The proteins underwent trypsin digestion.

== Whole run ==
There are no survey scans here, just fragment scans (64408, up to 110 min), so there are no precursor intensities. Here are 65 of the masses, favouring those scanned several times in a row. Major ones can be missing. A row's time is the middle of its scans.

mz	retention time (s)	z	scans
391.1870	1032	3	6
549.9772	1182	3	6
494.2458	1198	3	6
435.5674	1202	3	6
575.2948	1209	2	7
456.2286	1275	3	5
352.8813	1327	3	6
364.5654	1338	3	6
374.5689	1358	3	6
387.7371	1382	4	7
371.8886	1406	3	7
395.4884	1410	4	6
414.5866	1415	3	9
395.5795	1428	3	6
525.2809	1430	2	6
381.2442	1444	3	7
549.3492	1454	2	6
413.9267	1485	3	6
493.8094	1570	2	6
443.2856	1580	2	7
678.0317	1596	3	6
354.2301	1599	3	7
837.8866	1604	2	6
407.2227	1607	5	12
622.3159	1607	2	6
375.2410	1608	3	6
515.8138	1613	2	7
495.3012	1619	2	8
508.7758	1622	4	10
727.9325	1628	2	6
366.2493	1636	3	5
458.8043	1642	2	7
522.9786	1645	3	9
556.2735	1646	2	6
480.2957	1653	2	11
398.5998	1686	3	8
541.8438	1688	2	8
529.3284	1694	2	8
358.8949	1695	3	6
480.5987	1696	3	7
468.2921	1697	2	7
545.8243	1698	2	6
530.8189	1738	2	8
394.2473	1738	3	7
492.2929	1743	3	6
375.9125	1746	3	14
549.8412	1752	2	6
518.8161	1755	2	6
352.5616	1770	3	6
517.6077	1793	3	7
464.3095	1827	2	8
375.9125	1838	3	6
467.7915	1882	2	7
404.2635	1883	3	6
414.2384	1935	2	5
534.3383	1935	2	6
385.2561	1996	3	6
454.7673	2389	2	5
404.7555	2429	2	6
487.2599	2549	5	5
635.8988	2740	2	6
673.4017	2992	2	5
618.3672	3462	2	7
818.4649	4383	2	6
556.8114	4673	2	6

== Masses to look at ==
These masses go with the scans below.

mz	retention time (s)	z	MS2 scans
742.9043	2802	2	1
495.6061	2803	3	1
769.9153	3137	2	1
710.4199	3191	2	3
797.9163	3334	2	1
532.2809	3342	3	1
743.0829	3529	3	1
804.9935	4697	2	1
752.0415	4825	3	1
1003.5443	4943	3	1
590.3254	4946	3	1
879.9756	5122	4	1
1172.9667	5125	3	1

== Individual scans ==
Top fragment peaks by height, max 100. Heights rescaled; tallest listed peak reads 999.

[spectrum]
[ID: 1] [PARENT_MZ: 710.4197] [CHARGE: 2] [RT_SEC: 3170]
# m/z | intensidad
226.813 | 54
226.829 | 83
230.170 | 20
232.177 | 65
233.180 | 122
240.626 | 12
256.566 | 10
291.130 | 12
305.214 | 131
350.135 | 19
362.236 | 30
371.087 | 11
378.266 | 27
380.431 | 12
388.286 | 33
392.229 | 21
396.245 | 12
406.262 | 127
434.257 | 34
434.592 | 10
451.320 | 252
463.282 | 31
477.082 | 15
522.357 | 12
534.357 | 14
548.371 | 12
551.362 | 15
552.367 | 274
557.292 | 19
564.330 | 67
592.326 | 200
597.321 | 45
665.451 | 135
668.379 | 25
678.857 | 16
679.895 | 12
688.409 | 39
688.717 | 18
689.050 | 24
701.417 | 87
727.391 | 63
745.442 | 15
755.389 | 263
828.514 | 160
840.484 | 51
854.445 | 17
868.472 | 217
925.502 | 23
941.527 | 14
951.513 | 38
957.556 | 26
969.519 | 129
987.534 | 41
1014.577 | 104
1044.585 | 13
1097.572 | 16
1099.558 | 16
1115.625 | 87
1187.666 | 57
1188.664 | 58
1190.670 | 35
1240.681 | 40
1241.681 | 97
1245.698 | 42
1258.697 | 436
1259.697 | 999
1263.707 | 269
Peak identities:
451.320,y1 +K[TMTpro]
552.367,y2 +T
665.451,y3 +L
828.514,y4 +Y
957.556,y5 +E
1014.577,y6 +G
406.262,b1 +[TMTpro]-T
463.282,b2 +G
592.326,b3 +E
755.389,b4 +Y
868.472,b5 +L
969.519,b6 +T
534.357,y2-H2O
951.513,b6-H2O
378.266,a1
564.330,a3
727.391,a4
840.484,a5
941.527,a6
701.417,p-H2O 2+
350.135,int GEY
305.214,intact tag
Interpretation: [TMTpro]-TGEYLTK[TMTpro] (98%)

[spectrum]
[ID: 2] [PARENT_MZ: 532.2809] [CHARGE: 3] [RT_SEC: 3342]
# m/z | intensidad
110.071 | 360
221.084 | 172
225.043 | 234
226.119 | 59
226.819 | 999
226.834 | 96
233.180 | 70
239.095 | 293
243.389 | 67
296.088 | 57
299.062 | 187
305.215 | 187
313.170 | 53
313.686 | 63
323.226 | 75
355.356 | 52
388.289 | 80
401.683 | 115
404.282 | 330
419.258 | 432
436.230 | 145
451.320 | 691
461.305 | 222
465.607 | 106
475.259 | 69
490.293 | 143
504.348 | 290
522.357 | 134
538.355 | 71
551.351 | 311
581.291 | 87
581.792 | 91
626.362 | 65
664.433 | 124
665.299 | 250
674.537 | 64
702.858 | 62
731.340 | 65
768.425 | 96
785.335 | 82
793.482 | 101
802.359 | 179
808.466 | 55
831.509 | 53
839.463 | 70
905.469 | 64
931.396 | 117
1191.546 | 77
Peak identities:
436.230,y3 +NFR
665.299,y5 +ND
802.359,y6 +H
401.683,y6 2+
931.396,y7 +E
1191.546,y9 +FI
404.282,b1 +[TMTpro]-V
551.351,b2 +F
664.433,b3 +I
793.482,b4 +E
785.335,y6-NH3
110.071,imm(H)
305.215,intact tag
Interpretation: [TMTpro]-VFIEHNDNFR (99%)

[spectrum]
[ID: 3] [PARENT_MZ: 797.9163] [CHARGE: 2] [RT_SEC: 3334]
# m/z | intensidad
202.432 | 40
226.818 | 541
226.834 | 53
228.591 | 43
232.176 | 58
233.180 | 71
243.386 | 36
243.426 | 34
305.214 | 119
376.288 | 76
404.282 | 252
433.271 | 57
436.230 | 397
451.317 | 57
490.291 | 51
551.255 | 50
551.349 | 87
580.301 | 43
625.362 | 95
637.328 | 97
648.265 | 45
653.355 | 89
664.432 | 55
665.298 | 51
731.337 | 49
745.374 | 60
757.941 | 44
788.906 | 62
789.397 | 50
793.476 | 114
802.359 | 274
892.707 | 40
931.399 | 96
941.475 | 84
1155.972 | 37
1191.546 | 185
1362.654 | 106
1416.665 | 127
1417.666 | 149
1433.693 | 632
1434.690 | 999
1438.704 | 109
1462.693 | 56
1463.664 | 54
Same neutral mass as scan 2, at another charge and at about the same time. Shared peaks include scan 2's b2, b3, b4, y3, y5, y6, y7 and y9.
Peak identities:
436.230,y3 +NFR
551.255,y4 +D
665.298,y5 +N
802.359,y6 +H
931.399,y7 +E
1191.546,y9 +FI
404.282,b1 +[TMTpro]-V
551.349,b2 +F
664.432,b3 +I
793.476,b4 +E
580.301,b7 2+ +HND
637.328,b8 2+ +N
648.265,y5-NH3
376.288,a1
788.906,p-H2O 2+
789.397,p-NH3 2+
305.214,intact tag
Interpretation: [TMTpro]-VFIEHNDNFR (99%)

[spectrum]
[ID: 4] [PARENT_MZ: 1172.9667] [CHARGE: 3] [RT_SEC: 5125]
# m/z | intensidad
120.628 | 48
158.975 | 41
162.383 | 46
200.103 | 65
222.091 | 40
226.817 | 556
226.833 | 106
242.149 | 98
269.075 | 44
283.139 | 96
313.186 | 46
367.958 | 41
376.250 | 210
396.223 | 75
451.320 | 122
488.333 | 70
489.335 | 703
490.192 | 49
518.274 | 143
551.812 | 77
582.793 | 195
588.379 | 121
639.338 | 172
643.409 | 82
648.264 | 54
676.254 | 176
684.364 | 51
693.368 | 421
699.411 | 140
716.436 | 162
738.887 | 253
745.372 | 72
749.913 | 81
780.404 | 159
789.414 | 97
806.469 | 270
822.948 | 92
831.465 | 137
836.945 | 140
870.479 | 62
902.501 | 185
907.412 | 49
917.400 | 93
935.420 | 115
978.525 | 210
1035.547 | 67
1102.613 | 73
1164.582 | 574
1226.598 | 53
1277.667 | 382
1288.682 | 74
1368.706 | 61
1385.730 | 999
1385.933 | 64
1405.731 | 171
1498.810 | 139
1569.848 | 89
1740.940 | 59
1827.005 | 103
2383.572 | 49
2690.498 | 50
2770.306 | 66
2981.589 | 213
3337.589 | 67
Peak identities:
451.320,y1 +K[TMTpro]
588.379,y2 +H
716.436,y3 +Q
831.465,y4 +D
902.501,y5 +A
1102.613,y7 +TV
551.812,y7 2+
1288.682,y9 +GE
1385.730,y10 +P
693.368,y10 2+
1498.810,y11 +L
749.913,y11 2+
1569.848,y12 +A
870.479,y14 2+ +GL
1827.005,y15 +S
376.250,b1 +[TMTpro]-A
489.335,b2 +L
643.409,b4 +PG
806.469,b5 +Y
978.525,b7 +GD
1035.547,b8 +G
1164.582,b9 +E
1277.667,b10 +I
1405.731,b11 +Q
699.411,y3-NH3
1368.706,y10-NH3
684.364,y10-H2O 2+
200.103,int QA
242.149,int IQ
313.186,int IQA
490.192,int PGYGD
Interpretation: [TMTpro]-ALPGYGDGEIQATISGLALPGETVADQHK[TMTpro] (99%)

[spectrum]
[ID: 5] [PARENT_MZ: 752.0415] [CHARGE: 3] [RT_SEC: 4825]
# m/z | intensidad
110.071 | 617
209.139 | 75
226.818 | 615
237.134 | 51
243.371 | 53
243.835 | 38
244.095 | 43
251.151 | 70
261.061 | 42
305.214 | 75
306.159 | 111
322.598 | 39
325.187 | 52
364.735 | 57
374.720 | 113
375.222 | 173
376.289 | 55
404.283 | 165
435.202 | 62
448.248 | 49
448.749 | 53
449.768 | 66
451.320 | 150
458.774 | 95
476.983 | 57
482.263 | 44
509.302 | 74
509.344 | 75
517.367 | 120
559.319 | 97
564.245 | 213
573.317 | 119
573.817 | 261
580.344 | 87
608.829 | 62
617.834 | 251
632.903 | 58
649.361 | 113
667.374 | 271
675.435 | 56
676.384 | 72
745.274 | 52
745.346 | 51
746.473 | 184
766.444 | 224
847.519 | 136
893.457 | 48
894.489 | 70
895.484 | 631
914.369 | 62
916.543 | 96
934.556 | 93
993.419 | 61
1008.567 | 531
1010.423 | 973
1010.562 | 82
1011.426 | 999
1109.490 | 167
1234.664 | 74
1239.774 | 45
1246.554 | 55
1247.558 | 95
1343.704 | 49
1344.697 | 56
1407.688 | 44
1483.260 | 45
Peak identities:
306.159,y2 +MR
435.202,y3 +E
564.245,y4 +E
1010.423,y8
1109.490,y9 +V
1246.554,y10 +H
509.302,b2 +[TMTpro]-GF
580.344,b3 +A
667.374,b4 +S
766.444,b5 +V
895.484,b6 +E
1008.567,b7 +I
573.317,b8 2+ +H
649.361,b4-H2O
209.139,int HV-CO
237.134,int HV
251.151,int IH
110.071,imm(H)
305.214,intact tag
1011.426,y8 13C
Interpretation: [TMTpro]-GFASVEIHVPFSDEEMR (99%)

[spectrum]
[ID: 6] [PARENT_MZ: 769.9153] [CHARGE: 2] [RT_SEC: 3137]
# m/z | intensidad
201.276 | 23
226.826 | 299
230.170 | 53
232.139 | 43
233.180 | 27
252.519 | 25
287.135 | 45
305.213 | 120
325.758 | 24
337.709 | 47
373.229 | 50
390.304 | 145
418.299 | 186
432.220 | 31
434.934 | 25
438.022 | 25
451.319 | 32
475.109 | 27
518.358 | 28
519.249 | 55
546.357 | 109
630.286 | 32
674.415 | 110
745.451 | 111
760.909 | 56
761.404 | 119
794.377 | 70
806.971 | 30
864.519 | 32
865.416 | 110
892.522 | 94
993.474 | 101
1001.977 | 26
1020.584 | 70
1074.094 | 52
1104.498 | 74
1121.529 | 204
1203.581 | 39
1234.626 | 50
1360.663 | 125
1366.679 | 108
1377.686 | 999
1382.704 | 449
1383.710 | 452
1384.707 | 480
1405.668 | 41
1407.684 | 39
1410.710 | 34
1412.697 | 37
Peak identities:
432.220,y3 +QER
519.249,y4 +S
794.377,y6 +FQ
865.416,y7 +A
993.474,y8 +Q
1121.529,y9 +Q
418.299,b1 +[TMTpro]-I
546.357,b2 +Q
674.415,b3 +Q
745.451,b4 +A
892.522,b5 +F
1020.584,b6 +Q
287.135,y2-NH3
630.286,y5-NH3
1104.498,y9-NH3
390.304,a1
518.358,a2
760.909,p-H2O 2+
761.404,p-NH3 2+
305.213,intact tag
Interpretation: [TMTpro]-IQQAFQSQER (99%)

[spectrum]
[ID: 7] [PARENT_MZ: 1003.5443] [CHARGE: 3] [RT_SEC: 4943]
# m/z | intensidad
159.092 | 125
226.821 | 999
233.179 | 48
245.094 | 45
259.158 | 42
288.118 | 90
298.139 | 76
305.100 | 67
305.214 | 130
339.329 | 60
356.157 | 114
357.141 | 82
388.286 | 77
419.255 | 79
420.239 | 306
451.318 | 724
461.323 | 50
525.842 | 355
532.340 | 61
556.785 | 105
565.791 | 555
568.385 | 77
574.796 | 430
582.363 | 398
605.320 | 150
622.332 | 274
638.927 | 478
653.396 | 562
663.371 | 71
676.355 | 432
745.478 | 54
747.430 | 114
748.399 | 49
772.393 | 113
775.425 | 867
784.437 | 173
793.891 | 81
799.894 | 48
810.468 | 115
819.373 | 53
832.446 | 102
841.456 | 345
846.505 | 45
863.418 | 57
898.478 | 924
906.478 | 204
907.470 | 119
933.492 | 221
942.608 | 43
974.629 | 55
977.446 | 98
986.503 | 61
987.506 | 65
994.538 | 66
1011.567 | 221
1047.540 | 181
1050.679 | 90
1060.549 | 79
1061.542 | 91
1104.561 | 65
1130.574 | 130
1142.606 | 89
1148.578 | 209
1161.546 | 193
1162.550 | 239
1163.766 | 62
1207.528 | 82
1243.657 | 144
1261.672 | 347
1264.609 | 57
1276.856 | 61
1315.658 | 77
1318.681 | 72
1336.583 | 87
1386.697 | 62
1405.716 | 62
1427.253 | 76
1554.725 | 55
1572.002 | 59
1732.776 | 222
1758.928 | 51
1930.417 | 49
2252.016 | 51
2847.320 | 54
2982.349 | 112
Peak identities:
819.373,y7
977.446,y9 +AS
1207.528,y11 +TE
1336.583,y12 +E
1732.776,y16
461.323,b3 2+ +[TMTpro]-K[TMTpro]AL
1050.679,b4 +E
525.842,b4 2+
1163.766,b5 +I
1276.856,b6 +I
638.927,b6 2+
305.214,intact tag
Interpretation: [TMTpro]-K[TMTpro]ALEIIPAEVETEASGNMNLDR (90%)

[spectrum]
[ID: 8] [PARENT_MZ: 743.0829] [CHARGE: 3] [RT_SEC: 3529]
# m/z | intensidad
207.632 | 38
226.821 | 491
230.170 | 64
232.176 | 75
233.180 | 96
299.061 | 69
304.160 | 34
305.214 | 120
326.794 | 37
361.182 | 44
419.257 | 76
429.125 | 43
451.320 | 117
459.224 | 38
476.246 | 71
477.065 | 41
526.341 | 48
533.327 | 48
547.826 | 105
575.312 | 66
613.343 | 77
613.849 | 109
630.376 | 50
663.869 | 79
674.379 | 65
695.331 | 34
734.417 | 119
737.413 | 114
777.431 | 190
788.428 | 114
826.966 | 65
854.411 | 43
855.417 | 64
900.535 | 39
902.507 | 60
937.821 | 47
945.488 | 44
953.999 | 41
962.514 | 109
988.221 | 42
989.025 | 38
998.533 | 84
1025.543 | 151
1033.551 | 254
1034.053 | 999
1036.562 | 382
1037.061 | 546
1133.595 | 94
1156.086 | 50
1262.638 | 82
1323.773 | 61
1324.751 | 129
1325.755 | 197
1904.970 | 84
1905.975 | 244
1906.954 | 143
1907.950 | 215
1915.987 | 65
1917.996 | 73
Peak identities:
304.160,y2 +ER
476.246,y4 +TA
575.312,y5 +V
674.379,y6 +V
788.428,y7 +N
1133.595,y10 +MTL
1262.638,y11 +E
419.257,b1 +[TMTpro]-N
547.826,b4 2+ +NK[TMTpro]E
613.343,b5 2+ +M
663.869,b6 2+ +T
777.431,b8 2+ +LN
826.966,b9 2+ +V
459.224,y4-NH3
737.413,p-NH3 3+
305.214,intact tag
613.849,b5 2+ 13C
Interpretation: [TMTpro]-NNK[TMTpro]EMTLNVVTAER (99%)

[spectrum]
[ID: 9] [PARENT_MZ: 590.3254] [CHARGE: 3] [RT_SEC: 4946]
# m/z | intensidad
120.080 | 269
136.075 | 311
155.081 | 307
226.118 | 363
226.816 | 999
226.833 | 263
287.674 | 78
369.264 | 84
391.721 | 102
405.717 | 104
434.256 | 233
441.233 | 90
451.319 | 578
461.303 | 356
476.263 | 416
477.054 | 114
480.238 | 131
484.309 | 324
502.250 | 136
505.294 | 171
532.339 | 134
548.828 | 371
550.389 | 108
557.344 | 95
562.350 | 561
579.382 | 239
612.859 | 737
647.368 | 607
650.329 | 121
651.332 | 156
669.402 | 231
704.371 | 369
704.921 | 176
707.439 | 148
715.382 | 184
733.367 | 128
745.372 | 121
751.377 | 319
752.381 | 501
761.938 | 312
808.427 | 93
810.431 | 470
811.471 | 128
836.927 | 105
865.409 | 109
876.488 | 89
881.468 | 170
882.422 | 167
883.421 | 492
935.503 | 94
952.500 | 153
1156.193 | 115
Peak identities:
476.263,y4
704.371,y6 +LN[Deamidated]
434.256,b1 +[TMTpro]-E
647.368,b4 +VGG
810.431,b5 +Y
881.468,b6 +A
952.500,b7 +A
562.350,a3
136.075,imm(Y)
Interpretation: [TMTpro]-EVGGYAALLN[Deamidated]GLMR (60%); alternatively other (40%)

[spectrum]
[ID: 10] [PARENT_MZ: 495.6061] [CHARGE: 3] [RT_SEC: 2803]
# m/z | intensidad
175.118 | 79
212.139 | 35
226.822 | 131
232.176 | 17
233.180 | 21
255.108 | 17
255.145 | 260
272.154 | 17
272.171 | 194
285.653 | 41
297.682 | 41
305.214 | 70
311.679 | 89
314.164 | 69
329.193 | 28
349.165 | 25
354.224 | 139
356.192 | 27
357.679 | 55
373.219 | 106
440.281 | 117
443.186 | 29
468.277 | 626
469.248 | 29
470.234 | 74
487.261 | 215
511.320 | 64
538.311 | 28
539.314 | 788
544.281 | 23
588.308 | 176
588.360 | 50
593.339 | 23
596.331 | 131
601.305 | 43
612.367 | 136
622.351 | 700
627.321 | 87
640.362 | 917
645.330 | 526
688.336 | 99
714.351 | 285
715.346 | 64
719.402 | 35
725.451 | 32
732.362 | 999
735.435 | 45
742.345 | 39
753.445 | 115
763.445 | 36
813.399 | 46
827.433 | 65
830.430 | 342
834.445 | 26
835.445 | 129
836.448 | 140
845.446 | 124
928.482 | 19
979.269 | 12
Peak identities:
175.118,y1 +R
272.171,y2 +P
373.219,y3 +T
487.261,y4 +N
588.308,y5 +T
645.330,y6 +G
732.362,y7 +S
845.446,y8 +L
468.277,b1 +[TMTpro]-Y
539.314,b2 +A
640.362,b3 +T
753.445,b4 +L
255.145,y2-NH3
356.192,y3-NH3
469.248,y4-H2O
470.234,y4-NH3
285.653,y5-H2O 2+
627.321,y6-H2O
314.164,y6-H2O 2+
714.351,y7-H2O
357.679,y7-H2O 2+
827.433,y8-H2O
928.482,y9-H2O
622.351,b3-H2O
735.435,b4-H2O
440.281,a1
511.320,a2
612.367,a3
725.451,a4
305.214,intact tag
Interpretation: [TMTpro]-YATLSGTNTPR (99%)

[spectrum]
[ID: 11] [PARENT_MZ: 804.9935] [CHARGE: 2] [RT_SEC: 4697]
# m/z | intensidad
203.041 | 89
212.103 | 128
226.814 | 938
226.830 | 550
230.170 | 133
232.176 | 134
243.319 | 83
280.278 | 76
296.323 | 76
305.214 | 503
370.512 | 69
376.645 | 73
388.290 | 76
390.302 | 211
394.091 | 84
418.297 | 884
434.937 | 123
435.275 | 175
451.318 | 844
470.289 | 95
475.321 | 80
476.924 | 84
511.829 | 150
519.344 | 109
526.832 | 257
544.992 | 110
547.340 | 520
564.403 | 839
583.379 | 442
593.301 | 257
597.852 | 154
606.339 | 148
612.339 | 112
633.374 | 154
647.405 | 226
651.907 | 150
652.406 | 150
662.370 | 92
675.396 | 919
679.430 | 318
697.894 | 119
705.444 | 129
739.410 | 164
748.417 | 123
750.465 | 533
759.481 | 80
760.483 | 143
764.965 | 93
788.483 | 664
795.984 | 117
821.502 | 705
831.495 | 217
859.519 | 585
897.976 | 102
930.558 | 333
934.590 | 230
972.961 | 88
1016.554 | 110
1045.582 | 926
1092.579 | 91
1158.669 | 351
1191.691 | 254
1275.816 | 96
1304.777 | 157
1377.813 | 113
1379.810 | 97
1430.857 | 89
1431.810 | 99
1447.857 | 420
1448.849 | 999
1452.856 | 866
Peak identities:
451.318,y1 +K[TMTpro]
564.403,y2 +I
679.430,y3 +D
750.465,y4 +A
821.502,y5 +A
934.590,y6 +I
1191.691,y8 +EQ
418.297,b1 +[TMTpro]-L
547.340,b2 +E
675.396,b3 +Q
788.483,b4 +I
859.519,b5 +A
930.558,b6 +A
1045.582,b7 +D
1158.669,b8 +I
390.302,a1
519.344,a2
647.405,a3
760.483,a4
795.984,p-H2O 2+
305.214,intact tag
Interpretation: [TMTpro]-LEQIAADIK[TMTpro] (99%)

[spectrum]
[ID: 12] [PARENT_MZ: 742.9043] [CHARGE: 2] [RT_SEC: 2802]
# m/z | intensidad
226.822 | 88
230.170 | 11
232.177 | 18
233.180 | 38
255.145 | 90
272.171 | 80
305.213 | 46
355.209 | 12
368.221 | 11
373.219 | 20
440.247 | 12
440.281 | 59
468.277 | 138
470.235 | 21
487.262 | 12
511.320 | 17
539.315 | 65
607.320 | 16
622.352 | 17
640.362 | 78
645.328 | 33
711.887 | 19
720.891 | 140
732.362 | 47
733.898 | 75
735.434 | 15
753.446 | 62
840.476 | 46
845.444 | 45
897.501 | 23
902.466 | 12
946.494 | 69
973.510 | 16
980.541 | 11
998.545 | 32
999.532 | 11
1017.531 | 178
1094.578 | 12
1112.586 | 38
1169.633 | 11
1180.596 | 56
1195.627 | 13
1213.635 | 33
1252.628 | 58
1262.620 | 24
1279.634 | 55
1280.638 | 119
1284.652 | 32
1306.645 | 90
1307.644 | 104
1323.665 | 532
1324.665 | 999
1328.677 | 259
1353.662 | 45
The same neutral mass as scan 10, in a different charge state and at about the same time. Shared peaks include scan 10's b3, b4, y2, y3, y4, y6, y7 and y8.
Peak identities:
272.171,y2 +PR
373.219,y3 +T
487.262,y4 +N
645.328,y6 +GT
732.362,y7 +S
845.444,y8 +L
946.494,y9 +T
1017.531,y10 +A
468.277,b1 +[TMTpro]-Y
539.315,b2 +A
640.362,b3 +T
753.446,b4 +L
840.476,b5 +S
897.501,b6 +G
998.545,b7 +T
1112.586,b8 +N
1213.635,b9 +T
255.145,y2-NH3
355.209,y3-H2O
470.235,y4-NH3
622.352,b3-H2O
735.434,b4-H2O
980.541,b7-H2O
1094.578,b8-H2O
1195.627,b9-H2O
440.281,a1
511.320,a2
733.898,p-H2O 2+
305.213,intact tag
Interpretation: [TMTpro]-YATLSGTNTPR (99%)

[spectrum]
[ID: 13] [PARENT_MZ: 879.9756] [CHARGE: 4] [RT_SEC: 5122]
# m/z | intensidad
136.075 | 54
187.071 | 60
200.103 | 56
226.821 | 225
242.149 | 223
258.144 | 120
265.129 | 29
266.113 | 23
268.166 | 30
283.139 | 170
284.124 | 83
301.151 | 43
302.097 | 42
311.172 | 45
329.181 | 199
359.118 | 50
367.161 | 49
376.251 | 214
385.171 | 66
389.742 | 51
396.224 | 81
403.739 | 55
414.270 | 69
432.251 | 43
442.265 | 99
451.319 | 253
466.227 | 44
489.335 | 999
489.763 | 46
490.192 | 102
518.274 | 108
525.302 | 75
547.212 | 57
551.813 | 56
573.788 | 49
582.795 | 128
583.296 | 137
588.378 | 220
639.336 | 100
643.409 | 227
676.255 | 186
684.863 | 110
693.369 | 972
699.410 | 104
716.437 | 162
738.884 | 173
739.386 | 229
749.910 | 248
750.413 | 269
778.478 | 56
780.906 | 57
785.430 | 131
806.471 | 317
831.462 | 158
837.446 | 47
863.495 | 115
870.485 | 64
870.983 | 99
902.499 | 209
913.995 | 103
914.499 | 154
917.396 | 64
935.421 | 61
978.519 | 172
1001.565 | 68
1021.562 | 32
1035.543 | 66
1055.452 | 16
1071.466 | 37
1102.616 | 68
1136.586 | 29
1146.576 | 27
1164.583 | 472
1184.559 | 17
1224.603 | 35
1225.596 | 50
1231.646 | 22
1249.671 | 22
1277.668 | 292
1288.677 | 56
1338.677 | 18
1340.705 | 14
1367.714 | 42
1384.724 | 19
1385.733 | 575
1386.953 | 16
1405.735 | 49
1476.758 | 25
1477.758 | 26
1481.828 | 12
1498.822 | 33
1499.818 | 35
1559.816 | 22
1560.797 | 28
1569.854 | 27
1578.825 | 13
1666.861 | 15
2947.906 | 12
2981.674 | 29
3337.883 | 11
Same neutral mass as scan 4, in a different charge state and at about the same time. The peaks in common include scan 4's y7 2+, y9, y10, y10 2+, y11, y11 2+, y12 and y14 2+.
Peak identities:
451.319,y1 +K[TMTpro]
588.378,y2 +H
716.437,y3 +Q
831.462,y4 +D
902.499,y5 +A
1001.565,y6 +V
1102.616,y7 +T
551.813,y7 2+
1288.677,y9 +GE
1385.733,y10 +P
693.369,y10 2+
1498.822,y11 +L
749.910,y11 2+
1569.854,y12 +A
785.430,y12 2+
870.485,y14 2+ +GL
913.995,y15 2+ +S
376.251,b1 +[TMTpro]-A
489.335,b2 +L
643.409,b4 +PG
806.471,b5 +Y
863.495,b6 +G
978.519,b7 +D
1035.543,b8 +G
1164.583,b9 +E
1277.668,b10 +I
1405.735,b11 +Q
1476.758,b12 +A
699.410,y3-NH3
1367.714,y10-H2O
684.863,y10-NH3 2+
1146.576,b9-H2O
1560.797,b13-NH3
778.478,a5
1136.586,a9
1249.671,a10
187.071,int GE
200.103,int QA
242.149,int IQ
258.144,int ISG
266.113,int PGE-H2O
268.166,int LPG
283.139,int QAT-H2O
284.124,int PGE
301.151,int QAT
302.097,int DGE
329.181,int SGLA
359.118,int GDGE
385.171,int PGET
490.192,int PGYGD
547.212,int PGYGDG
136.075,imm(Y)
750.413,y11 2+ 13C
870.983,y14 2+ 13C
914.499,y15 2+ 13C
1477.758,b12 13C
1499.818,y11 13C
Interpretation: [TMTpro]-ALPGYGDGEIQATISGLALPGETVADQHK[TMTpro] (99%)

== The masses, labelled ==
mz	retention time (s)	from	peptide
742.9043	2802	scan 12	[TMTpro]-YATLSGTNTPR
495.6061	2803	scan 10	[TMTpro]-YATLSGTNTPR
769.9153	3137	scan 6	[TMTpro]-IQQAFQSQER
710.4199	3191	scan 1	[TMTpro]-TGEYLTK[TMTpro]
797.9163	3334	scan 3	[TMTpro]-VFIEHNDNFR
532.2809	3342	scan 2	[TMTpro]-VFIEHNDNFR
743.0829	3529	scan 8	[TMTpro]-NNK[TMTpro]EMTLNVVTAER
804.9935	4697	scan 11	[TMTpro]-LEQIAADIK[TMTpro]
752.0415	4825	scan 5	[TMTpro]-GFASVEIHVPFSDEEMR
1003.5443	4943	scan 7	[TMTpro]-K[TMTpro]ALEIIPAEVETEASGNMNLDR
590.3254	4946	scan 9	[TMTpro]-EVGGYAALLN[Deamidated]GLMR (uncertain)
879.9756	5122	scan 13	[TMTpro]-ALPGYGDGEIQATISGLALPGETVADQHK[TMTpro]
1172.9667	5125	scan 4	[TMTpro]-ALPGYGDGEIQATISGLALPGETVADQHK[TMTpro]